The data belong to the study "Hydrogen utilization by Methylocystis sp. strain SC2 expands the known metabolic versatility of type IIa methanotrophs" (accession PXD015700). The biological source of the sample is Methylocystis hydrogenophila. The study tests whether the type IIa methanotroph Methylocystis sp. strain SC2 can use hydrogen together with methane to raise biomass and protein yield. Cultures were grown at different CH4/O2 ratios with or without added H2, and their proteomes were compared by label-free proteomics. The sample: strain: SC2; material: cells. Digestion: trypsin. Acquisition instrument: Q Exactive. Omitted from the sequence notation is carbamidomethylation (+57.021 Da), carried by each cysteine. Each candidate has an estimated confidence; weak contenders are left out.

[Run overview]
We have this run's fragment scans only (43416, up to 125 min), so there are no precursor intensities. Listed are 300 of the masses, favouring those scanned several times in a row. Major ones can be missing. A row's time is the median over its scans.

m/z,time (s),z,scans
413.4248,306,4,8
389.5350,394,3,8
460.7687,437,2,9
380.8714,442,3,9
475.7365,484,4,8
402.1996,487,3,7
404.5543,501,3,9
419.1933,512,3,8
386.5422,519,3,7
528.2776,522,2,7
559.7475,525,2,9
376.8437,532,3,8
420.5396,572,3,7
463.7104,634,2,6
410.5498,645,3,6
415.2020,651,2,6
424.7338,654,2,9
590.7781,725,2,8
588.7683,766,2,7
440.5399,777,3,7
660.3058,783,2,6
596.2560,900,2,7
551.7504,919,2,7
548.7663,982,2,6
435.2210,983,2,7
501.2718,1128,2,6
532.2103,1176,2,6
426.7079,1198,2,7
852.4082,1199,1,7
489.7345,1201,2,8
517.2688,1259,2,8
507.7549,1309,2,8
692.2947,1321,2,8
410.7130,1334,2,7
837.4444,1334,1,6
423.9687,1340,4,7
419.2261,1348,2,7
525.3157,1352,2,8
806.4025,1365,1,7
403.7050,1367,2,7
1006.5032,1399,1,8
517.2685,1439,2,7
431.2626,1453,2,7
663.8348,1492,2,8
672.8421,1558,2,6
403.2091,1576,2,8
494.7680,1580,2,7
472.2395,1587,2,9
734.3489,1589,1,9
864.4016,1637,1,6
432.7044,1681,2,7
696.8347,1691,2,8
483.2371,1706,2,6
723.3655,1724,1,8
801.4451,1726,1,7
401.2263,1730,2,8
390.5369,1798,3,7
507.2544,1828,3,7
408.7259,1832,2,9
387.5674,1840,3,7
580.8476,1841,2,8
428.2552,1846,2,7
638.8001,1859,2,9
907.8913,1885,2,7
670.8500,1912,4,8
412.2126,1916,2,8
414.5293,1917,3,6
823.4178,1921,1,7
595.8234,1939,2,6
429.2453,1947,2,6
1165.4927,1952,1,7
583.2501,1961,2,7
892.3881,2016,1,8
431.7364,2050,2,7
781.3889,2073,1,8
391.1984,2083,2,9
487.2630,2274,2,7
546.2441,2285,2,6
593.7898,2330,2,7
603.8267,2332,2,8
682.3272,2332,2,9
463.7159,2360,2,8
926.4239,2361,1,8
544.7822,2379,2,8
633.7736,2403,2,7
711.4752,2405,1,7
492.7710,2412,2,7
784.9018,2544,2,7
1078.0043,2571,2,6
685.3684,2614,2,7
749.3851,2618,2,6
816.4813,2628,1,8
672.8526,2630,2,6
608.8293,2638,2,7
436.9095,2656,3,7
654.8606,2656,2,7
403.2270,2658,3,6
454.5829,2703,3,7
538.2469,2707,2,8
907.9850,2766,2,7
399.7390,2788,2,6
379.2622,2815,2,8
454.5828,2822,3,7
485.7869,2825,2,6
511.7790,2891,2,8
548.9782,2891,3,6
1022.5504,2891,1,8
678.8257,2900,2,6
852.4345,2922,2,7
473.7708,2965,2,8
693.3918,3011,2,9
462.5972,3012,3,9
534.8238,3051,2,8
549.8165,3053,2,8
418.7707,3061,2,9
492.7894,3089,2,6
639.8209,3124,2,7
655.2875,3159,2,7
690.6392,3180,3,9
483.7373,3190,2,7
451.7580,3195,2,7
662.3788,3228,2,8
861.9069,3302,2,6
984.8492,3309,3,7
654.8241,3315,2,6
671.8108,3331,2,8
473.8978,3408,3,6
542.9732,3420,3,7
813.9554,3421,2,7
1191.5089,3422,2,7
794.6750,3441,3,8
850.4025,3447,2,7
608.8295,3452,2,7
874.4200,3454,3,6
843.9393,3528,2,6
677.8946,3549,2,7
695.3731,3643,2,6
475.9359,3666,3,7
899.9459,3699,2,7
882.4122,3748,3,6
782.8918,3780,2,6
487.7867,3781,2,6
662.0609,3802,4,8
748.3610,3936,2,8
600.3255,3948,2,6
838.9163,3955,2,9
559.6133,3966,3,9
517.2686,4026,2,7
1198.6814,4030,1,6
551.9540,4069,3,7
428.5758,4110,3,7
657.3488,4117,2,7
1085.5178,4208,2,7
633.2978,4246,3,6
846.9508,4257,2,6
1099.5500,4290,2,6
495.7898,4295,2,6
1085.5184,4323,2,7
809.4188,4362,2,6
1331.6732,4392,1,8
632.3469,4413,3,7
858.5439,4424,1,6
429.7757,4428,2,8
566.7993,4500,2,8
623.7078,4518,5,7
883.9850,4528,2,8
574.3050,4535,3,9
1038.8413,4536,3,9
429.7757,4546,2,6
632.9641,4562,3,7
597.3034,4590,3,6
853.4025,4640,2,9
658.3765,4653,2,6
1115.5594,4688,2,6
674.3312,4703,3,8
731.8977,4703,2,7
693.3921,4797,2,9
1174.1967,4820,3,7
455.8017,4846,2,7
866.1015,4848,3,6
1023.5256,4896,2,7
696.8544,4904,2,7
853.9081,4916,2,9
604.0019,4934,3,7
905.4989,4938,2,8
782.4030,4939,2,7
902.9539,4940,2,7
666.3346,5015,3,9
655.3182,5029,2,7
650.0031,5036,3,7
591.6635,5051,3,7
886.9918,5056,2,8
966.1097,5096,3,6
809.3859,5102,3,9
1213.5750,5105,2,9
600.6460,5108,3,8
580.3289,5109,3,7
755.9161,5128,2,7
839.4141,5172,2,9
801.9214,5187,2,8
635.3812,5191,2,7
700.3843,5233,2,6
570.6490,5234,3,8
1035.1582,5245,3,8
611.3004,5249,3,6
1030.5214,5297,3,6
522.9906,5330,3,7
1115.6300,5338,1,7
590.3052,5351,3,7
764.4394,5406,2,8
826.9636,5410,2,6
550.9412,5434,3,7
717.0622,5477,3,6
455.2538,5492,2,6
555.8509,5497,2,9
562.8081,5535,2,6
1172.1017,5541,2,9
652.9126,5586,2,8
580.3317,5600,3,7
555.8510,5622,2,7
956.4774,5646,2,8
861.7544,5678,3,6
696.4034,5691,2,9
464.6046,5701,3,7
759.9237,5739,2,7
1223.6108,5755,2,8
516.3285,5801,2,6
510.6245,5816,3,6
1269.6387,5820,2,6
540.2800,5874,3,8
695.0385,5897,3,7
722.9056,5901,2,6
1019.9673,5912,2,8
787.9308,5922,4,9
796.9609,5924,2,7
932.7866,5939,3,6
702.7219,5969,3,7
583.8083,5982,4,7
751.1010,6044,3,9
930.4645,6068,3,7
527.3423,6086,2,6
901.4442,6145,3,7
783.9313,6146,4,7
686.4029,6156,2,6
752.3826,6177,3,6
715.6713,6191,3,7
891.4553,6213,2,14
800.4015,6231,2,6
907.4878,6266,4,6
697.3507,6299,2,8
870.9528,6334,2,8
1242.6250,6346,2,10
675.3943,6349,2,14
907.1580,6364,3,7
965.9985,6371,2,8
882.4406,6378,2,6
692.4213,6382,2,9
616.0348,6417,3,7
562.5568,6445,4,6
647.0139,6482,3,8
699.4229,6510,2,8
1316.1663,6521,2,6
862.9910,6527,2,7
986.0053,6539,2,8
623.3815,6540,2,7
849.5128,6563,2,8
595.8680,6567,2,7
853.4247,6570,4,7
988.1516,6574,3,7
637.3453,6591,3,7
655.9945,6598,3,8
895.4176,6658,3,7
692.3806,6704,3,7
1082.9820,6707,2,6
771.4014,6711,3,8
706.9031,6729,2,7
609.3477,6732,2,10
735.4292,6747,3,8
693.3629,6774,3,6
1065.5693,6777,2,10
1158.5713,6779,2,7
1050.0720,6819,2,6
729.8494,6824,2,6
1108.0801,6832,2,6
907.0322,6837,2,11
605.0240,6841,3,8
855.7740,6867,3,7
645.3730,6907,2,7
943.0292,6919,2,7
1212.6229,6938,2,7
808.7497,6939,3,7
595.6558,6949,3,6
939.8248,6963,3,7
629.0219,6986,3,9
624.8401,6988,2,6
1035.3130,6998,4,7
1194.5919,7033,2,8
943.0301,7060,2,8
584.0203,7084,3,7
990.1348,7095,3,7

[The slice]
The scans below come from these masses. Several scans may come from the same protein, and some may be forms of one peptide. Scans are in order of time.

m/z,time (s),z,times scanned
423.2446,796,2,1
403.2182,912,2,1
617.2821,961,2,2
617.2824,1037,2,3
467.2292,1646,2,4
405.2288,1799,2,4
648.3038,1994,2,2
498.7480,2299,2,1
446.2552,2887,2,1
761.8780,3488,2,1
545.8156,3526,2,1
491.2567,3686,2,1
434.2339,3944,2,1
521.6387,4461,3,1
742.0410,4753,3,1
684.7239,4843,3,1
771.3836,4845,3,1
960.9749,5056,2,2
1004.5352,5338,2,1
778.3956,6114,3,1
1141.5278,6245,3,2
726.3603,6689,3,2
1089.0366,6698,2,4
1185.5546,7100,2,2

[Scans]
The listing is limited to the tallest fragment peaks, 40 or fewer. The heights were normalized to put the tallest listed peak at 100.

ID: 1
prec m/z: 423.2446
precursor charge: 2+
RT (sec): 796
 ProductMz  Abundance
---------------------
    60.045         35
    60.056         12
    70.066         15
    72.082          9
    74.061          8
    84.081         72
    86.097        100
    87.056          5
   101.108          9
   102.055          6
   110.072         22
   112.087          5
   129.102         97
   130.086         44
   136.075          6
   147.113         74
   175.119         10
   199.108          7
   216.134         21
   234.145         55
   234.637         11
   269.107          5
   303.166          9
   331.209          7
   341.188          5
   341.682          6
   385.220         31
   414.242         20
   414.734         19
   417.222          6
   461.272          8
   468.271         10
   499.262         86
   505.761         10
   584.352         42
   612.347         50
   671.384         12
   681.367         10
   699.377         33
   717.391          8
Peaks accounted for:
- y1 +K, 147.11
- y2 +S, 234.15
- y4 +NL, 461.27
- b3 +RID, 385.22
- b4 +N, 499.26
- b5 +L, 612.35
- b6 +S, 699.38
- y1-H2O, 129.10
- y1-NH3, 130.09
- y2-H2O, 216.13
- b6-H2O, 681.37
- b6-H2O^2, 341.19
- b6-NH3^2, 341.68
- a5, 584.35
- a6, 671.38
- precursor-H2O^2, 414.24
- precursor-NH3^2, 414.73
- immonium S, 60.05
- immonium K-NH3, 84.08
- immonium L/I, 86.10
- immonium N, 87.06
- immonium K, 101.11
- immonium R-NH3, 112.09
What it could be:
* RIDNLSK	secure
Source protein: Polyhydroxyalkanoate synthesis repressor PhaR (phaR, A0ABX6EFH4, Methylocystis rosea)

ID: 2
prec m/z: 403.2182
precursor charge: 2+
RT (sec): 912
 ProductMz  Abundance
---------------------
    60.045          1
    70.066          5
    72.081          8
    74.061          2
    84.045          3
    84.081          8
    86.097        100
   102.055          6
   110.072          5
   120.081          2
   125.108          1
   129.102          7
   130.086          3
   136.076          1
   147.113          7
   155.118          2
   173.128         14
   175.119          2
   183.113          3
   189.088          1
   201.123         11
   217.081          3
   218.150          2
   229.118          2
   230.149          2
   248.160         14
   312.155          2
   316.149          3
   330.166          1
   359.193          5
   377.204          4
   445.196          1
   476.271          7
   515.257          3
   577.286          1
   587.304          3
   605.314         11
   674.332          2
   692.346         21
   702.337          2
Peaks accounted for:
- y1 +K, 147.11
- y2 +T, 248.16
- y3 +E, 377.20
- y4 +V, 476.27
- y5 +E, 605.31
- y6 +S, 692.35
- b2 +LS, 201.12
- b3 +E, 330.17
- y1-H2O, 129.10
- y1-NH3, 130.09
- y2-H2O, 230.15
- y3-H2O, 359.19
- y5-H2O, 587.30
- y6-H2O, 674.33
- b2-H2O, 183.11
- b3-H2O, 312.16
- a2, 173.13
- internal-SE-CO, 189.09
- internal-SE, 217.08
- internal-EV, 229.12
- internal-SEV, 316.15
- internal-SEVE, 445.20
- immonium S, 60.05
- immonium V, 72.08
- immonium T, 74.06
- immonium E-H2O, 84.05
- immonium K-NH3, 84.08
- immonium L/I, 86.10
- immonium E, 102.06
What it could be:
* LSEVETK	secure
Source protein: DGQHR domain-containing protein (EHO51_09110, A0A3G8M561, Methylocystis rosea)

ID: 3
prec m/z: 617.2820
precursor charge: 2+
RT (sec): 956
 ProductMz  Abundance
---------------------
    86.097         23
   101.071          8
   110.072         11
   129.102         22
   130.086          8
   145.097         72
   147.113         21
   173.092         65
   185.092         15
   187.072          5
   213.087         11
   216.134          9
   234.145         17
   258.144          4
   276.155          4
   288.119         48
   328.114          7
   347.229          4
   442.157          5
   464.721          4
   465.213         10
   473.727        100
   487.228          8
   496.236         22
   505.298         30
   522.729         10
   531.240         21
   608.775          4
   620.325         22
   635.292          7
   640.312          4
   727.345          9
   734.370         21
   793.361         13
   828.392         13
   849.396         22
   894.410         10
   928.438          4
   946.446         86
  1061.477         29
Peaks accounted for:
- y1 +K, 147.11
- y2 +S, 234.15
- y3 +L, 347.23
- y5 +GT, 505.30
- y6 +D, 620.33
- y7 +N, 734.37
- y8 +D, 849.40
- y9 +P, 946.45
- y9^2, 473.73
- y10 +D, 1061.48
- y10^2, 531.24
- b2 +TA, 173.09
- b3 +D, 288.12
- y1-H2O, 129.10
- y1-NH3, 130.09
- y2-H2O, 216.13
- y9-H2O, 928.44
- y9-H2O^2, 464.72
- y9-NH3^2, 465.21
- y10-NH3^2, 522.73
- a2, 145.10
- precursor-NH3^2, 608.78
- internal-DP-CO, 185.09
- internal-AD, 187.07
- internal-DP, 213.09
- internal-DPD, 328.11
- internal-DPDN, 442.16
- immonium L/I, 86.10
What it could be:
* TADPDNDGTLSK	secure
Source protein: EF-hand domain-containing protein (F7D13_14925, A0ABX6EKA8, Methylocystis rosea)

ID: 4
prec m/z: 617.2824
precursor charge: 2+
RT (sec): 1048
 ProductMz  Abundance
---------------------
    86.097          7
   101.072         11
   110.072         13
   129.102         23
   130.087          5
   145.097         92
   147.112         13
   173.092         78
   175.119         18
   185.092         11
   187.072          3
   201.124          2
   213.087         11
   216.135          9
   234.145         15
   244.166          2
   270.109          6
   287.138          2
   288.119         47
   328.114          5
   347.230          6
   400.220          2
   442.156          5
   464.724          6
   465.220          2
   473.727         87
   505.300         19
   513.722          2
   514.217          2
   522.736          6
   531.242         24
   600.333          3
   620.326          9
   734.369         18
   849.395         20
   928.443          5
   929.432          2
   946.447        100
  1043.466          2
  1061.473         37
The same precursor as scan 3, but 2 min later. Recurring here: that scan's y5, y6, y7, y8, y9, y9^2, y10 and y10^2.
Peaks accounted for:
- y1 +K, 147.11
- y2 +S, 234.15
- y3 +L, 347.23
- y5 +GT, 505.30
- y6 +D, 620.33
- y7 +N, 734.37
- y8 +D, 849.40
- y9 +P, 946.45
- y9^2, 473.73
- y10 +D, 1061.47
- y10^2, 531.24
- b2 +TA, 173.09
- b3 +D, 288.12
- y1-H2O, 129.10
- y1-NH3, 130.09
- y2-H2O, 216.14
- y9-H2O, 928.44
- y9-H2O^2, 464.72
- y10-H2O, 1043.47
- b3-H2O, 270.11
- a2, 145.10
- internal-DP-CO, 185.09
- internal-AD, 187.07
- internal-LS, 201.12
- internal-DP, 213.09
- internal-DPD, 328.11
- internal-DPDN, 442.16
- immonium L/I, 86.10
What it could be:
* TADPDNDGTLSK	secure
Source protein: EF-hand domain-containing protein (F7D13_14925, A0ABX6EKA8, Methylocystis rosea)

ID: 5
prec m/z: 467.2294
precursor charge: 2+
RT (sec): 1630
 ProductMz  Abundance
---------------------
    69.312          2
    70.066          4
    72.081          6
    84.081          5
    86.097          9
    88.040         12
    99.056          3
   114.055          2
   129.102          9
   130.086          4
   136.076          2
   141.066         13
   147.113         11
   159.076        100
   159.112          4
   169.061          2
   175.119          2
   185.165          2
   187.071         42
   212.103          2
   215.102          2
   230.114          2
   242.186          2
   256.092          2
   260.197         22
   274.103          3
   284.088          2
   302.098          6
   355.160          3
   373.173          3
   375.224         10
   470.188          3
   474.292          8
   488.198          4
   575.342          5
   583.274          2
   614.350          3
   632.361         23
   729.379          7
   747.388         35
Peaks accounted for:
- y1 +K, 147.11
- y2 +L, 260.20
- y3 +D, 375.22
- y4 +V, 474.29
- y5 +T, 575.34
- y6 +G, 632.36
- y7 +D, 747.39
- b2 +DA, 187.07
- b3 +D, 302.10
- y1-H2O, 129.10
- y1-NH3, 130.09
- y2-H2O, 242.19
- y6-H2O, 614.35
- y7-H2O, 729.38
- b2-H2O, 169.06
- b3-H2O, 284.09
- a1, 88.04
- a2, 159.08
- a3, 274.10
- internal-VD, 215.10
- internal-DGTV, 373.17
- immonium V, 72.08
- immonium K-NH3, 84.08
- immonium L/I, 86.10
What it could be:
* DADGTVDLK	secure
Source protein: a variant or close relative of EF-hand domain-containing protein (F7D13_14925, A0ABX6EKA8, Methylocystis rosea)

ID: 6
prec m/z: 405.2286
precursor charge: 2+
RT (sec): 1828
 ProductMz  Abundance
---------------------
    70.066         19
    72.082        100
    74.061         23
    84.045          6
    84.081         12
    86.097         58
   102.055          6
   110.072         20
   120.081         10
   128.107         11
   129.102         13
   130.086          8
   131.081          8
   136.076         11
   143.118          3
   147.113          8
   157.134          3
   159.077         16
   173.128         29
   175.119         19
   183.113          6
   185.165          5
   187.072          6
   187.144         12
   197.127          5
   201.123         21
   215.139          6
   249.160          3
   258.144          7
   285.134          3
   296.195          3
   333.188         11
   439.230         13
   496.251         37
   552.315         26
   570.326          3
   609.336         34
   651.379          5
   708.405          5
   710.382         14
Peaks accounted for:
- y1 +R, 175.12
- y3 +TY, 439.23
- y4 +I, 552.32
- y5 +V, 651.38
- y6 +G, 708.41
- b2 +TG, 159.08
- b3 +V, 258.14
- a1, 74.06
- a2, 131.08
- internal-IT-CO, 187.14
- internal-IT-H2O, 197.13
- internal-IT, 215.14
- immonium V, 72.08
- immonium L/I, 86.10
- immonium Y, 136.08
What it could be:
* TGVITYR	probable
Source protein: Phosphomethylpyrimidine synthase (thiC, A0A9W6GUJ9, Methylocystis echinoides)
Probably mixed in: VTIYSAR, charge 2, m/z 405.23; its peaks: b2 201.12, y3 333.19, y4 496.25, y5 609.34, y6 710.38

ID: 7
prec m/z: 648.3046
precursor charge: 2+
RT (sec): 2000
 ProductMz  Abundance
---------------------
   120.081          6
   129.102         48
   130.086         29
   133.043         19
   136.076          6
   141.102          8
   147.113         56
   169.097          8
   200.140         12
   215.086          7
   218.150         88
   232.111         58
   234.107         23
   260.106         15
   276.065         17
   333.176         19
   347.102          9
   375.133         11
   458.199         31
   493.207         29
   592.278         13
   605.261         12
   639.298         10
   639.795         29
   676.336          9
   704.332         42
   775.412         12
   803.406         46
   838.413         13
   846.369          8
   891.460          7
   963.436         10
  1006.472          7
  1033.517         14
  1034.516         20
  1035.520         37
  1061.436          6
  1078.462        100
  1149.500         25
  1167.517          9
Peaks accounted for:
- y1 +K, 147.11
- y2 +A, 218.15
- y3 +D, 333.18
- y4 +C, 493.21
- y5 +V, 592.28
- y7 +FV, 838.41
- b4, 458.20
- b5 +F, 605.26
- b6 +V, 704.33
- b7 +V, 803.41
- b8 +C, 963.44
- b9 +D, 1078.46
- b10 +A, 1149.50
- y1-H2O, 129.10
- y1-NH3, 130.09
- y2-H2O, 200.14
- b9-NH3, 1061.44
- a7, 775.41
- precursor-H2O^2, 639.30
- precursor-NH3^2, 639.80
- internal-VC-CO, 232.11
- internal-VC, 260.11
- internal-CD, 276.07
- internal-CDA, 347.10
- internal-VCD, 375.13
- immonium F, 120.08
- immonium C(cam), 133.04
What it could be:
* RGEDFVVCDAK	secure
Source protein: Polyhydroxyalkanoate synthesis repressor PhaR (phaR, A0ABX6EFH4, Methylocystis rosea)

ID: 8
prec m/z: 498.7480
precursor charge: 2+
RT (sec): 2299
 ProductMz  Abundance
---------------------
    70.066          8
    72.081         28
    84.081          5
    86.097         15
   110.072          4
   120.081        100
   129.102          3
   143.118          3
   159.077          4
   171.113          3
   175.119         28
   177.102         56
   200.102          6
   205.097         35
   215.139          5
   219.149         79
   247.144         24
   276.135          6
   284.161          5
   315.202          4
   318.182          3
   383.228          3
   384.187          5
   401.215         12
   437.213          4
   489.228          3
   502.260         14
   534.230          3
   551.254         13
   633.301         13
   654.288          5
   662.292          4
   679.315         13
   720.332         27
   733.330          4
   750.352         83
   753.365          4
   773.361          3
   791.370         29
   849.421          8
Peaks accounted for:
- y1 +R, 175.12
- y3 +FD, 437.21
- y4 +N, 551.25
- y4^2, 276.14
- y5 +Q, 679.32
- y6 +A, 750.35
- y7 +V, 849.42
- b2 +FV, 247.14
- b3 +A, 318.18
- y4-NH3, 534.23
- y5-NH3, 662.29
- y6-NH3, 733.33
- a2, 219.15
- internal-VA-CO, 143.12
- internal-VA, 171.11
- internal-AQ, 200.10
- immonium V, 72.08
- immonium F, 120.08
What it could be:
* FVAQNFDR	secure
Source protein: Histidine--tRNA ligase (hisS, A0ABX6EJ14, Methylocystis rosea)
Probably mixed in: GFASMTPER, charge 2, m/z 498.23; its peaks: b2 205.10, y3 401.22, y4 502.26, y5 633.30, y6 720.33, y7 791.37

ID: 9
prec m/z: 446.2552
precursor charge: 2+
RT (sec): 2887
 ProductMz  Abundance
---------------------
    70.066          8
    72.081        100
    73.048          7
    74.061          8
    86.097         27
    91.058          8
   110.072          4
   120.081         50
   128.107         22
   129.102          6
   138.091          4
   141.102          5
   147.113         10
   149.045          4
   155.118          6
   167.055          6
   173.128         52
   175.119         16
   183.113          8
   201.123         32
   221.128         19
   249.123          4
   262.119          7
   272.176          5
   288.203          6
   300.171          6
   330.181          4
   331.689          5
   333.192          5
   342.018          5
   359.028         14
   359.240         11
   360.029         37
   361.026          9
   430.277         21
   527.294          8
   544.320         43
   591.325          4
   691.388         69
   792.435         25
Peaks accounted for:
- y1 +R, 175.12
- y2 +L, 288.20
- y3 +A, 359.24
- y4 +A, 430.28
- y5 +N, 544.32
- y6 +F, 691.39
- y7 +T, 792.44
- b2 +VT, 201.12
- y5-NH3, 527.29
- b2-H2O, 183.11
- b3-H2O, 330.18
- a2, 173.13
- internal-TF-CO, 221.13
- internal-TF, 249.12
- internal-FN, 262.12
- immonium V, 72.08
- immonium T, 74.06
- immonium L/I, 86.10
- immonium F, 120.08
What it could be:
* VTFNAALR	secure
Source protein: DGQHR domain-containing protein (EHO51_09110, A0A3G8M561, Methylocystis rosea)

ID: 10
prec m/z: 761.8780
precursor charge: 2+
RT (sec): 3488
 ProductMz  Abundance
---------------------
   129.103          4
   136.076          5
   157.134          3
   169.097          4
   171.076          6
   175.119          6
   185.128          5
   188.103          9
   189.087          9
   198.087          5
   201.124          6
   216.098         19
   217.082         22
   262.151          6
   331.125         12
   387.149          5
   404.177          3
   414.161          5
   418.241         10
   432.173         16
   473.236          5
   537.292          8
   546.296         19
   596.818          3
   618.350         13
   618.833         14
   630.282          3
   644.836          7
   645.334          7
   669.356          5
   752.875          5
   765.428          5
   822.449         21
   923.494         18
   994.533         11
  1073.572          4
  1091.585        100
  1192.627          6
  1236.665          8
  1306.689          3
Peaks accounted for:
- y1 +R, 175.12
- y2 +S, 262.15
- y4 +GV, 418.24
- y7 +FSI, 765.43
- y8 +G, 822.45
- y9 +T, 923.49
- y10 +A, 994.53
- y11 +P, 1091.59
- y11^2, 546.30
- y12 +T, 1192.63
- y12^2, 596.82
- b2 +SE, 217.08
- b3 +N, 331.13
- b4 +T, 432.17
- y11-H2O, 1073.57
- y11-H2O^2, 537.29
- y13-H2O^2, 644.84
- y13-NH3^2, 645.33
- b4-H2O, 414.16
- a2, 189.09
- a4, 404.18
- precursor-H2O^2, 752.88
- internal-PA, 169.10
- internal-NT-CO, 188.10
- internal-NT-H2O, 198.09
- internal-SI, 201.12
- internal-NT, 216.10
What it could be:
* SENTPATGFSIGVSR	secure
Source protein: Histidine--tRNA ligase (hisS, A0ABX6EJ14, Methylocystis rosea)

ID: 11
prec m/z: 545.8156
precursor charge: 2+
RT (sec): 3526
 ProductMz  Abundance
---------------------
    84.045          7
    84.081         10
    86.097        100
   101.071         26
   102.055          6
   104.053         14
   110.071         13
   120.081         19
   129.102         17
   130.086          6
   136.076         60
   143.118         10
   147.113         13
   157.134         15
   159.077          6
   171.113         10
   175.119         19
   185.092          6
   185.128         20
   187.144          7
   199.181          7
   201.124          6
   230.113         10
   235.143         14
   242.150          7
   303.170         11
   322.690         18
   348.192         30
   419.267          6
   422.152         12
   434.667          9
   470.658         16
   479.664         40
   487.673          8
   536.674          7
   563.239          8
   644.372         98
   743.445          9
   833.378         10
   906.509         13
Peaks accounted for:
- y1 +R, 175.12
- y6, 644.37
- y6^2, 322.69
- y7 +V, 743.45
- y8 +Y, 906.51
- b2 +LA, 185.13
- b3 +Y, 348.19
- a2, 157.13
- internal-AS, 159.08
- immonium L/I, 86.10
- immonium Y, 136.08
What it could be:
* LAYVPLTASR	probable
Source protein: Phosphomethylpyrimidine synthase (thiC, A0A9W6GUJ9, Methylocystis echinoides)

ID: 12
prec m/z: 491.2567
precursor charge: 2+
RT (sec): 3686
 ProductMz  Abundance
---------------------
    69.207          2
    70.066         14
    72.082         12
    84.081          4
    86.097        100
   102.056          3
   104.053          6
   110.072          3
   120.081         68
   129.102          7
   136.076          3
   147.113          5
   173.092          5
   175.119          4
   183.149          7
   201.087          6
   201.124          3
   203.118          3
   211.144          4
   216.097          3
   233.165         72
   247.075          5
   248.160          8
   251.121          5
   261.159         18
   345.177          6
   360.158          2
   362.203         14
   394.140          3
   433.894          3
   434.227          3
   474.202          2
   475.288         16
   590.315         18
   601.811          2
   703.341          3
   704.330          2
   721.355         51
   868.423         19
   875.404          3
Peaks accounted for:
- y1 +K, 147.11
- y2 +T, 248.16
- y3 +N, 362.20
- y4 +I, 475.29
- y5 +D, 590.32
- y6 +M, 721.36
- y7 +F, 868.42
- b2 +LF, 261.16
- y1-H2O, 129.10
- y3-NH3, 345.18
- y6-H2O, 703.34
- y6-NH3, 704.33
- a2, 233.17
- internal-NT, 216.10
- internal-MD, 247.08
- internal-MDI, 360.16
- internal-FMD, 394.14
- internal-MDIN, 474.20
- immonium K-NH3, 84.08
- immonium L/I, 86.10
- immonium M, 104.05
- immonium F, 120.08
What it could be:
* LFMDINTK	secure
Source protein: DGQHR domain-containing protein (EHO51_09110, A0A3G8M561, Methylocystis rosea)

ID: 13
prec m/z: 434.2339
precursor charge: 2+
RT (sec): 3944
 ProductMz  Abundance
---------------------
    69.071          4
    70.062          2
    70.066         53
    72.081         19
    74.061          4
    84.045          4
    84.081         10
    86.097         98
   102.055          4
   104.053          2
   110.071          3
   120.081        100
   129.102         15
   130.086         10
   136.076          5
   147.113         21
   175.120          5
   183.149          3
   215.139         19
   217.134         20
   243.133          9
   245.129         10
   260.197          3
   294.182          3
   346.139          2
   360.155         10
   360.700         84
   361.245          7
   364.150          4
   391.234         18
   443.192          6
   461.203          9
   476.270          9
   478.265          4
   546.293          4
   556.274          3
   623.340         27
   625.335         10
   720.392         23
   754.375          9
Peaks accounted for:
- y1 +K, 147.11
- y2 +F, 294.18
- y3 +P, 391.23
- y4 +S, 478.27
- y5 +F, 625.34
- y6 +E, 754.38
- b2 +LE, 243.13
- y1-H2O, 129.10
- y1-NH3, 130.09
- b5-H2O, 556.27
- a2, 215.14
- internal-EFS-H2O, 346.14
- internal-EFS, 364.15
- internal-EFSP, 461.20
- immonium P, 70.07
- immonium E-H2O, 84.05
- immonium K-NH3, 84.08
- immonium L/I, 86.10
- immonium E, 102.06
- immonium F, 120.08
What it could be:
* LEFSPFK	uncertain
* IEFSPFK	uncertain
Leucine and isoleucine cannot be told apart here.
Source protein: Outer membrane beta-barrel protein (EHO51_10375, A0A3G8M546, Methylocystis rosea)
Probably mixed in: FPFDTIK, charge 2, m/z 434.23; its peaks: b2 245.13, y2 260.20, y3 361.25, y4 476.27, y5 623.34, y6 720.39

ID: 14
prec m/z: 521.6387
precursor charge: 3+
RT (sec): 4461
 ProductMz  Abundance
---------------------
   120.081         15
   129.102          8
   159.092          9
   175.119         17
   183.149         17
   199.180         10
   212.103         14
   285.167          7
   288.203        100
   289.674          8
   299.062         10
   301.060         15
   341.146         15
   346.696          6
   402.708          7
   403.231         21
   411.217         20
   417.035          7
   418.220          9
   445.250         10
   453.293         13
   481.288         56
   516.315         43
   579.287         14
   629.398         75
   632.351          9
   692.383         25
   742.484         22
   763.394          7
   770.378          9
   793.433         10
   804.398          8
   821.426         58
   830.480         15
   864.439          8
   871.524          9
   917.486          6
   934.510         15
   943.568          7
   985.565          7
Peaks accounted for:
- y1 +R, 175.12
- y2 +I, 288.20
- y3 +D, 403.23
- y4 +L, 516.32
- y5 +L, 629.40
- y6 +L, 742.48
- y7 +E, 871.52
- y8 +N, 985.57
- b2 +QR, 285.17
- b4 +PV, 481.29
- b5^2 +P, 289.67
- b6 +N, 692.38
- b6^2, 346.70
- b7 +E, 821.43
- b7^2, 411.22
- b8 +L, 934.51
- b7-NH3, 804.40
- b7-NH3^2, 402.71
- b8-NH3, 917.49
- a4, 453.29
- a7, 793.43
- internal-PN, 212.10
- internal-PNE, 341.15
What it could be:
* QRPVPNELLLDIR	secure
Source protein: DGQHR domain-containing protein (EHO51_09110, A0A3G8M561, Methylocystis rosea)

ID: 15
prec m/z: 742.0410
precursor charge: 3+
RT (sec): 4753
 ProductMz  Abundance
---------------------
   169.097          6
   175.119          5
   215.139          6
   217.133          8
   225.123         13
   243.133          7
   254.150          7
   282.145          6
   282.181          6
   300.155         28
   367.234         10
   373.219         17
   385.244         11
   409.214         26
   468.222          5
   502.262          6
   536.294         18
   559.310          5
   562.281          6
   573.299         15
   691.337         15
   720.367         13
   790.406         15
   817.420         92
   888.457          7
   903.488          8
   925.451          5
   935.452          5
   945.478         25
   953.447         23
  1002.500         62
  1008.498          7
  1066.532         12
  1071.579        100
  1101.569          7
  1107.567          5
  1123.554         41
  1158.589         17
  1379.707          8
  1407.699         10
Peaks accounted for:
- y1 +R, 175.12
- y3 +PT, 373.22
- y4 +E, 502.26
- y5 +A, 573.30
- y6 +F, 720.37
- y7 +P, 817.42
- y7^2, 409.21
- y8 +A, 888.46
- y9 +G, 945.48
- y10 +G, 1002.50
- y11 +V, 1101.57
- y12 +G, 1158.59
- b8, 953.45
- b9 +L, 1066.53
- b10 +G, 1123.55
- b10^2, 562.28
- b14, 1407.70
- b8-H2O^2, 468.22
- a8, 925.45
- a14, 1379.71
- internal-AP, 169.10
What it could be:
* FRDQFTSALGVGGAPFAEPTR	secure
Source protein: Polyhydroxyalkanoate synthesis repressor PhaR (phaR, A0ABX6EFH4, Methylocystis rosea)

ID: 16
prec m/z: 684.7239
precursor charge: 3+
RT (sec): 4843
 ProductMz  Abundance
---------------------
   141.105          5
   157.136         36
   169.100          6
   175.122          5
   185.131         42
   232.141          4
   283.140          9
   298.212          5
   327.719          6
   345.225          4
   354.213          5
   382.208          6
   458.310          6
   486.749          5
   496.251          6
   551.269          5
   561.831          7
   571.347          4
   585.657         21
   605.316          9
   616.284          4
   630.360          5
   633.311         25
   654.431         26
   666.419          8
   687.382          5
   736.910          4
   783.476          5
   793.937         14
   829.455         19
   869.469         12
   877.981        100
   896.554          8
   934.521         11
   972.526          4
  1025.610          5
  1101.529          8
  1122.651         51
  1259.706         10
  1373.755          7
Peaks accounted for:
- y1 +R, 175.12
- y2 +G, 232.14
- y3 +I, 345.23
- y4 +I, 458.31
- y6 +PV, 654.43
- y6^2, 327.72
- y7 +E, 783.48
- y8 +L, 896.55
- y9 +E, 1025.61
- y10 +P, 1122.65
- y10^2, 561.83
- y11 +H, 1259.71
- y11^2, 630.36
- y12 +N, 1373.76
- y12^2, 687.38
- y13^2 +V, 736.91
- y14^2 +N, 793.94
- y15^2 +A, 829.46
- y16^2 +P, 877.98
- y16^3, 585.66
- y17^2 +I, 934.52
- b2 +AI, 185.13
- b3 +I, 298.21
- y16-NH3^2, 869.47
- a2, 157.14
- internal-PAN, 283.14
- internal-PANV, 382.21
- internal-PANVN, 496.25
- internal-PANVNH, 633.31
What it could be:
* AIIPANVNHPELEPVIIGR	secure
Source protein: a variant or close relative of Phosphomethylpyrimidine synthase (thiC, A0A9W6GUJ9, Methylocystis echinoides)

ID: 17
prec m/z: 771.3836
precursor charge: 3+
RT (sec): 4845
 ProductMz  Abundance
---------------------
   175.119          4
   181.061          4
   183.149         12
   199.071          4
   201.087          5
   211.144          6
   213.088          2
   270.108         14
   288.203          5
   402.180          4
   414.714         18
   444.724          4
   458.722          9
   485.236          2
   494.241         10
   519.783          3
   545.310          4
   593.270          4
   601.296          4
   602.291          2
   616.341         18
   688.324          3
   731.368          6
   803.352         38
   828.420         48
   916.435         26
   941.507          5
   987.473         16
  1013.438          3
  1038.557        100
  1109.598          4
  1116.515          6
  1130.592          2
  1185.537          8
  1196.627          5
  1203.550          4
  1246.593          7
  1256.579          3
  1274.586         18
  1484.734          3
Peaks accounted for:
- y1 +R, 175.12
- y2 +L, 288.20
- y5 +GAE, 545.31
- y6 +A, 616.34
- y7 +D, 731.37
- y8 +P, 828.42
- y8^2, 414.71
- y9 +L, 941.51
- y10 +P, 1038.56
- y10^2, 519.78
- y11 +A, 1109.60
- y12 +S, 1196.63
- b5, 601.30
- b6 +S, 688.32
- b7 +D, 803.35
- b7^2, 402.18
- b8 +I, 916.44
- b8^2, 458.72
- b9 +A, 987.47
- b9^2, 494.24
- b10 +E, 1116.52
- b11 +S, 1203.55
- b12 +A, 1274.59
- b14 +PL, 1484.73
- b9-H2O^2, 485.24
- b11-H2O, 1185.54
- b11-H2O^2, 593.27
- b12-H2O, 1256.58
- a12, 1246.59
- internal-PL-CO, 183.15
- internal-AE, 201.09
- internal-PL, 211.14
- internal-PD, 213.09
What it could be:
* DRDTLSDIAESAPLPDAGAELR	secure
Source protein: DGQHR domain-containing protein (EHO51_09110, A0A3G8M561, Methylocystis rosea)

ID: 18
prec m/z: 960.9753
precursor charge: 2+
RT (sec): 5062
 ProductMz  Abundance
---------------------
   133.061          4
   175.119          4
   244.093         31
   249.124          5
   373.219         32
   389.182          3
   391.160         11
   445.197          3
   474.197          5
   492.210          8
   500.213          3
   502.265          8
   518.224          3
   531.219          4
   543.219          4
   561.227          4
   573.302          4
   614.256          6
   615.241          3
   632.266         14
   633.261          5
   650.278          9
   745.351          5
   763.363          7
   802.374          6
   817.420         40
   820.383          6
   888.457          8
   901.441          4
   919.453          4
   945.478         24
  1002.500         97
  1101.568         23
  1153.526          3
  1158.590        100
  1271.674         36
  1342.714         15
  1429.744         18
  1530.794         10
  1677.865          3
Compared with scan 15, the neutral mass is about 303.17 Da lighter. The peaks in common include that scan's y4, y5, y7, y8, y9, y10, y11 and y12. Shifted by that mass: scan 15's b8 to 650.28 (b6 here), b9 to 763.36 (b7 here), b10 to 820.38 (b8 here).
Peaks accounted for:
- y1 +R, 175.12
- y3 +PT, 373.22
- y4 +E, 502.27
- y5 +A, 573.30
- y7 +PF, 817.42
- y8 +A, 888.46
- y9 +G, 945.48
- y10 +G, 1002.50
- y11 +V, 1101.57
- y12 +G, 1158.59
- y13 +L, 1271.67
- y14 +A, 1342.71
- y15 +S, 1429.74
- y16 +T, 1530.79
- y17 +F, 1677.87
- b2 +DQ, 244.09
- b3 +F, 391.16
- b4 +T, 492.21
- b6 +SA, 650.28
- b7 +L, 763.36
- b8 +G, 820.38
- b9 +V, 919.45
- b4-H2O, 474.20
- b5-H2O, 561.23
- b6-H2O, 632.27
- b7-H2O, 745.35
- b8-H2O, 802.37
- b9-H2O, 901.44
- internal-FT, 249.12
What it could be:
* DQFTSALGVGGAPFAEPTR	secure
Source protein: Polyhydroxyalkanoate synthesis repressor PhaR (phaR, A0ABX6EFH4, Methylocystis rosea)

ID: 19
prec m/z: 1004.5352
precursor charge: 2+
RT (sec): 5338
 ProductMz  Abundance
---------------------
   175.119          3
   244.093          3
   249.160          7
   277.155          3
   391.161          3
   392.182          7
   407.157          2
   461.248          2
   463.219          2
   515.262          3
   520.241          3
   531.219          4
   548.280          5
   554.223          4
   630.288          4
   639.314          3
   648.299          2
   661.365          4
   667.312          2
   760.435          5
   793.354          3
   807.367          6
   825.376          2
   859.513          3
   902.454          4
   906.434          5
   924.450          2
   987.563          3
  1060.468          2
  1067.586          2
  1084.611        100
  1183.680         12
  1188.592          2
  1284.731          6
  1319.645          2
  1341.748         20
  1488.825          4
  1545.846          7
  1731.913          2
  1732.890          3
Peaks accounted for:
- y1 +R, 175.12
- y4 +AQS, 461.25
- y5 +S, 548.28
- y6 +L, 661.37
- y7 +V, 760.44
- y8 +V, 859.51
- y10 +GA, 987.56
- y11 +P, 1084.61
- y12 +V, 1183.68
- y13 +T, 1284.73
- y14 +G, 1341.75
- y15 +F, 1488.83
- y16 +G, 1545.85
- y18 +DA, 1731.91
- b2 +YI, 277.16
- b3 +D, 392.18
- b4 +A, 463.22
- b5 +G, 520.24
- b6 +F, 667.31
- b8 +GT, 825.38
- b9 +V, 924.45
- y11-NH3, 1067.59
- b8-H2O, 807.37
- b9-H2O, 906.43
- a2, 249.16
- a6, 639.31
- internal-DAG, 244.09
- internal-DAGF, 391.16
What it could be:
* YIDAGFGTVPGAVVLSAQSR	probable
Source protein: DGQHR domain-containing protein (EHO51_09110, A0A3G8M561, Methylocystis rosea)

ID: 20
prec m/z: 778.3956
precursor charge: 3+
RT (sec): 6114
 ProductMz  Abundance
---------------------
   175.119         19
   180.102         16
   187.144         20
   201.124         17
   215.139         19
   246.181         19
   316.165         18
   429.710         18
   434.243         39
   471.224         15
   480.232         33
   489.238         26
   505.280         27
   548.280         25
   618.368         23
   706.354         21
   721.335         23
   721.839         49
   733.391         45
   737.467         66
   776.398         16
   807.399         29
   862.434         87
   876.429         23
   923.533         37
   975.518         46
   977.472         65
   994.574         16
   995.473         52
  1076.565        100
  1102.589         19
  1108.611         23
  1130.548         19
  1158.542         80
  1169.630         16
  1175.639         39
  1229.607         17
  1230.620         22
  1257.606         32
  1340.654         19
Peaks accounted for:
- y2 +VK, 246.18
- y4 +GM, 434.24
- y5 +A, 505.28
- y6 +L, 618.37
- y7 +D, 733.39
- y8 +E, 862.43
- y9 +L, 975.52
- y10 +T, 1076.57
- y11 +V, 1175.64
- b4, 548.28
- b6 +TG, 706.35
- b7 +T, 807.40
- b9 +ST, 995.47
- b10 +Y, 1158.54
- b11 +V, 1257.61
- b5-H2O^2, 316.17
- b8-H2O, 876.43
- b9-H2O, 977.47
- b9-H2O^2, 489.24
- b12-H2O, 1340.65
- a10, 1130.55
- internal-TL-CO, 187.14
- internal-VT, 201.12
- internal-TL, 215.14
What it could be:
* RLYDTGTSTYVTLEDLAGMVK	secure
Source protein: Polyhydroxyalkanoate synthesis repressor PhaR (phaR, A0ABX6EFH4, Methylocystis rosea)

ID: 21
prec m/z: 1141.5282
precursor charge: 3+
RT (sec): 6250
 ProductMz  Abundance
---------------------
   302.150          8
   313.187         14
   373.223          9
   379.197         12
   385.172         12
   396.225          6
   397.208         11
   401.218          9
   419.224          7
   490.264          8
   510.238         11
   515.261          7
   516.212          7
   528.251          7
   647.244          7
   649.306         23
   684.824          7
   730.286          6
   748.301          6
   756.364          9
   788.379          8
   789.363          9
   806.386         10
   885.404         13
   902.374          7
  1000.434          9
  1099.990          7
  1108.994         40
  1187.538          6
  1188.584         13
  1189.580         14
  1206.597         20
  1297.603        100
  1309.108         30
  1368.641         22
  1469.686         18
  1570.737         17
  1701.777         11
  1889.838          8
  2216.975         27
Peaks accounted for:
- y12, 1297.60
- y12^2, 649.31
- y13 +A, 1368.64
- y13^2, 684.82
- y14 +T, 1469.69
- y15 +T, 1570.74
- y16 +M, 1701.78
- y18 +GM, 1889.84
- y21 +PTE, 2216.98
- y21^2, 1108.99
- y25^2, 1309.11
- b3 +QAL, 313.19
- b7, 806.39
- b11, 1206.60
- y21-H2O^2, 1099.99
- b4-H2O, 396.23
- b4-NH3, 397.21
- b5-NH3, 528.25
- b7-H2O, 788.38
- b7-NH3, 789.36
- b11-H2O, 1188.58
- b11-NH3, 1189.58
- internal-PFG, 302.15
- internal-PTEG, 385.17
- internal-PFGV, 401.22
- internal-PTEGM, 516.21
What it could be:
* QALTMFNPFGVPTEGMMTTAPTLDEQEN[-17.0265]GGVR	outside chance
* QALTMFNPFGVPTEGMMTTAPTLDEQ[-17.0265]ENGGVR	outside chance
The doubt is over which residue is modified.
Source protein: Polyhydroxyalkanoate synthesis repressor PhaR (phaR, A0ABX6EFH4, Methylocystis rosea), if the peptide is right

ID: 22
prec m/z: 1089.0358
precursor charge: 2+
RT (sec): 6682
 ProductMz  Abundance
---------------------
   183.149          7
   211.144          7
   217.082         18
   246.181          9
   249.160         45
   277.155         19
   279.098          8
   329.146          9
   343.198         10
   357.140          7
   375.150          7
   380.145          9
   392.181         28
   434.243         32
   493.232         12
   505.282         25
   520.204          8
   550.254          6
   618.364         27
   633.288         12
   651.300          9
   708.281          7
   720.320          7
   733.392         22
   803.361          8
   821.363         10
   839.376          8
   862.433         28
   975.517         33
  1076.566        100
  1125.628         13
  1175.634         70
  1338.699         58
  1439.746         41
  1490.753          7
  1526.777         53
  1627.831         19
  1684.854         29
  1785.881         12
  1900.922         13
Relative to scan 20, the neutral mass is about 156.11 Da lighter. Shared peaks include scan 20's y4, y5, y6, y7, y8, y9, y10 and y11. Moved by the same mass: that scan's b4 to 392.18 (b3 here), b6 to 550.25 (b5 here), b7 to 651.30 (b6 here), b9 to 839.38 (b8 here).
Peaks accounted for:
- y2 +VK, 246.18
- y4 +GM, 434.24
- y5 +A, 505.28
- y6 +L, 618.36
- y7 +D, 733.39
- y8 +E, 862.43
- y9 +L, 975.52
- y10 +T, 1076.57
- y11 +V, 1175.63
- y12 +Y, 1338.70
- y13 +T, 1439.75
- y14 +S, 1526.78
- y15 +T, 1627.83
- y16 +G, 1684.85
- y17 +T, 1785.88
- y18 +D, 1900.92
- b2 +LY, 277.16
- b3 +D, 392.18
- b4 +T, 493.23
- b5 +G, 550.25
- b6 +T, 651.30
- b8 +ST, 839.38
- b6-H2O, 633.29
- b7-H2O, 720.32
- b8-H2O, 821.36
- a2, 249.16
- internal-DT, 217.08
- internal-YD, 279.10
- internal-DTGT, 375.15
- internal-YDT, 380.15
What it could be:
* LYDTGTSTYVTLEDLAGMVK	secure
Source protein: Polyhydroxyalkanoate synthesis repressor PhaR (phaR, A0ABX6EFH4, Methylocystis rosea)

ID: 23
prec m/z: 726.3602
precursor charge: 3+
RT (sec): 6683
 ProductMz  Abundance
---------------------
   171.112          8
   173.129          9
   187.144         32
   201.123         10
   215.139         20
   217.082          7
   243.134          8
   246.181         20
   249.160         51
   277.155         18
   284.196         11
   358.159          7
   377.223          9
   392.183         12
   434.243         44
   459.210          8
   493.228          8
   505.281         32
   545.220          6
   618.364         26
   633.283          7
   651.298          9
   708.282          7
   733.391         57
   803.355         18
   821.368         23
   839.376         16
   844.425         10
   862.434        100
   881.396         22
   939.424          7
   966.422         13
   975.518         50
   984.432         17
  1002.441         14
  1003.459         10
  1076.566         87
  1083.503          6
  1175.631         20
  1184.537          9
Same neutral mass as scan 22, in a different charge state and at about the same time. Shared peaks include scan 22's y4, y5, y6, y7, y8, y9, y10 and y11.
Peaks accounted for:
- y2 +VK, 246.18
- y3 +M, 377.22
- y4 +G, 434.24
- y5 +A, 505.28
- y6 +L, 618.36
- y7 +D, 733.39
- y8 +E, 862.43
- y9 +L, 975.52
- y10 +T, 1076.57
- y11 +V, 1175.63
- b2 +LY, 277.16
- b3 +D, 392.18
- b4 +T, 493.23
- b6 +GT, 651.30
- b8 +ST, 839.38
- b9 +Y, 1002.44
- y8-H2O, 844.43
- b6-H2O, 633.28
- b8-H2O, 821.37
- b9-H2O, 984.43
- b10-H2O, 1083.50
- b11-H2O, 1184.54
- a2, 249.16
- internal-VT-CO, 173.13
- internal-TL-CO, 187.14
- internal-VT, 201.12
- internal-TL, 215.14
- internal-DT, 217.08
- internal-LE, 243.13
- internal-LED, 358.16
- internal-TLED, 459.21
What it could be:
* LYDTGTSTYVTLEDLAGMVK	secure
Source protein: Polyhydroxyalkanoate synthesis repressor PhaR (phaR, A0ABX6EFH4, Methylocystis rosea)

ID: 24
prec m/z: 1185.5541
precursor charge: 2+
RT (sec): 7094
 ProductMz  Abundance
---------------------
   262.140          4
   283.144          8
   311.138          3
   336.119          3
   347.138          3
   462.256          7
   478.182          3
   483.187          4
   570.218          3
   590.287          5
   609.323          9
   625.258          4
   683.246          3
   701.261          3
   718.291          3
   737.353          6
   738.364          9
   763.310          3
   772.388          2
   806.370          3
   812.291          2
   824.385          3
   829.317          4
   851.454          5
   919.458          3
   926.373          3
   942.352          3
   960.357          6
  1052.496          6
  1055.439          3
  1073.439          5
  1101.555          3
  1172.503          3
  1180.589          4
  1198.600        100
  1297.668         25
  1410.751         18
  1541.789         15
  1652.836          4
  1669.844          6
Peaks accounted for:
- y2 +DK, 262.14
- y4 +SI, 462.26
- y5 +F, 609.32
- y6 +E, 738.36
- y7 +L, 851.45
- y9 +SY, 1101.56
- y10 +P, 1198.60
- y11 +V, 1297.67
- y12 +L, 1410.75
- y13 +M, 1541.79
- y14 +Q, 1669.84
- b2 +FY, 311.14
- b4 +GD, 483.19
- b5 +S, 570.22
- b6 +M, 701.26
- b7 +Q, 829.32
- b8 +M, 960.36
- b9 +L, 1073.44
- b10 +V, 1172.50
- y10-H2O, 1180.59
- y14-NH3, 1652.84
- b6-H2O, 683.25
- b7-NH3, 812.29
- b8-H2O, 942.35
- b9-H2O, 1055.44
- a2, 283.14
- internal-YGD, 336.12
- internal-SMQ, 347.14
- internal-SMQM, 478.18
- internal-PSYLEF, 737.35
What it could be:
* FYGDSMQMLVPSYLEFSIDK	secure
Source protein: Polyhydroxyalkanoate synthesis repressor PhaR (phaR, A0ABX6EFH4, Methylocystis rosea)

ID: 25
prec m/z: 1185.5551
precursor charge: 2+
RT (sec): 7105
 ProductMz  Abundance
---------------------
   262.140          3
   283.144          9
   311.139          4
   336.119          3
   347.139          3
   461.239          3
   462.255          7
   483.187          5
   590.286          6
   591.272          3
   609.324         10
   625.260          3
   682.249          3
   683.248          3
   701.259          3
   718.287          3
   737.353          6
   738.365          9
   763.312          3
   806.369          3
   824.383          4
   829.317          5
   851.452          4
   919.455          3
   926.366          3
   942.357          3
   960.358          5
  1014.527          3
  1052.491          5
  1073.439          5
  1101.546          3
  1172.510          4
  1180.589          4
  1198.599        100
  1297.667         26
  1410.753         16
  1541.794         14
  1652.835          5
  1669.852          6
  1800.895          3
Same precursor as scan 24 and at about the same time. Shared peaks include scan 24's y6, y7, y9, y10, y11, y12, y13 and y14.
Peaks accounted for:
- y2 +DK, 262.14
- y4 +SI, 462.26
- y5 +F, 609.32
- y6 +E, 738.37
- y7 +L, 851.45
- y9 +SY, 1101.55
- y10 +P, 1198.60
- y11 +V, 1297.67
- y12 +L, 1410.75
- y13 +M, 1541.79
- y14 +Q, 1669.85
- y15 +M, 1800.90
- b2 +FY, 311.14
- b4 +GD, 483.19
- b6 +SM, 701.26
- b7 +Q, 829.32
- b8 +M, 960.36
- b9 +L, 1073.44
- b10 +V, 1172.51
- y10-H2O, 1180.59
- y14-NH3, 1652.84
- b6-H2O, 683.25
- b8-H2O, 942.36
- a2, 283.14
- internal-YGD, 336.12
- internal-SMQ, 347.14
- internal-PSYL, 461.24
- internal-PSYLE, 590.29
- internal-PSYLEF, 737.35
What it could be:
* FYGDSMQMLVPSYLEFSIDK	secure
Source protein: Polyhydroxyalkanoate synthesis repressor PhaR (phaR, A0ABX6EFH4, Methylocystis rosea)

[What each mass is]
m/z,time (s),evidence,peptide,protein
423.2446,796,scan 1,RIDNLSK,phaR
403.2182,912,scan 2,LSEVETK,DGQHR domain-containing protein (A0A3G8M561)
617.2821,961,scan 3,TADPDNDGTLSK,EF-hand domain-containing protein (A0ABX6EKA8)
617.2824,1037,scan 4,TADPDNDGTLSK,EF-hand domain-containing protein (A0ABX6EKA8)
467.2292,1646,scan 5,DADGTVDLK,a variant or close relative of EF-hand domain-containing protein (A0ABX6EKA8)
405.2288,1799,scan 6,TGVITYR,thiC
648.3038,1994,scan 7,RGEDFVVCDAK,phaR
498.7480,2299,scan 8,FVAQNFDR,hisS
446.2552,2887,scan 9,VTFNAALR,DGQHR domain-containing protein (A0A3G8M561)
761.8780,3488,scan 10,SENTPATGFSIGVSR,hisS
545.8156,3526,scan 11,LAYVPLTASR,thiC
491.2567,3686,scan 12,LFMDINTK,DGQHR domain-containing protein (A0A3G8M561)
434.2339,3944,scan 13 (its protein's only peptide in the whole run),LEFSPFK (I or L uncertain),Outer membrane beta-barrel protein (A0A3G8M546) (rests on one peptide)
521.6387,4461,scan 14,QRPVPNELLLDIR,DGQHR domain-containing protein (A0A3G8M561)
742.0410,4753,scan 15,FRDQFTSALGVGGAPFAEPTR,phaR
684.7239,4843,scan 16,AIIPANVNHPELEPVIIGR,a variant or close relative of thiC
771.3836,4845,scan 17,DRDTLSDIAESAPLPDAGAELR,DGQHR domain-containing protein (A0A3G8M561)
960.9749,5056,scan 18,DQFTSALGVGGAPFAEPTR,phaR
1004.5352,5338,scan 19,YIDAGFGTVPGAVVLSAQSR,DGQHR domain-containing protein (A0A3G8M561)
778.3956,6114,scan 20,RLYDTGTSTYVTLEDLAGMVK,phaR
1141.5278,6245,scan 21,QALTMFNPFGVPTEGMMTTAPTLDEQEN[-17.0265]GGVR (only a guess),"phaR, if the peptide is right"
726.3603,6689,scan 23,LYDTGTSTYVTLEDLAGMVK,phaR
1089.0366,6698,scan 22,LYDTGTSTYVTLEDLAGMVK,phaR
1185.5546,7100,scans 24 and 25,FYGDSMQMLVPSYLEFSIDK,phaR

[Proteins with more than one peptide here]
- Scans 1, 7, 15, 18, 20, 22, 23, 24 and 25: 7 peptides of Polyhydroxyalkanoate synthesis repressor PhaR (phaR, A0ABX6EFH4, Methylocystis rosea). These scans cover residues 17-48, 85-104, 112-132 and 201-207 of its 208 residues. Scan 21 may belong here too.
- Scans 2, 9, 12, 14, 17 and 19: 6 peptides of DGQHR domain-containing protein (EHO51_09110, A0A3G8M561, Methylocystis rosea). These scans cover residues 2-23, 90-109, 167-187, 189-195 and 232-239 of its 356 residues.
- Scans 3, 4 and 5: 2 peptides of EF-hand domain-containing protein (F7D13_14925, A0ABX6EKA8, Methylocystis rosea) or of its close relatives.
- Scans 6, 11 and 16: 3 peptides of Phosphomethylpyrimidine synthase (thiC, A0A9W6GUJ9, Methylocystis echinoides) or of its close relatives.
- Scans 8 and 10: 2 peptides of Histidine--tRNA ligase (hisS, A0ABX6EJ14, Methylocystis rosea). These scans cover residues 97-104 and 349-363 of its 497 residues.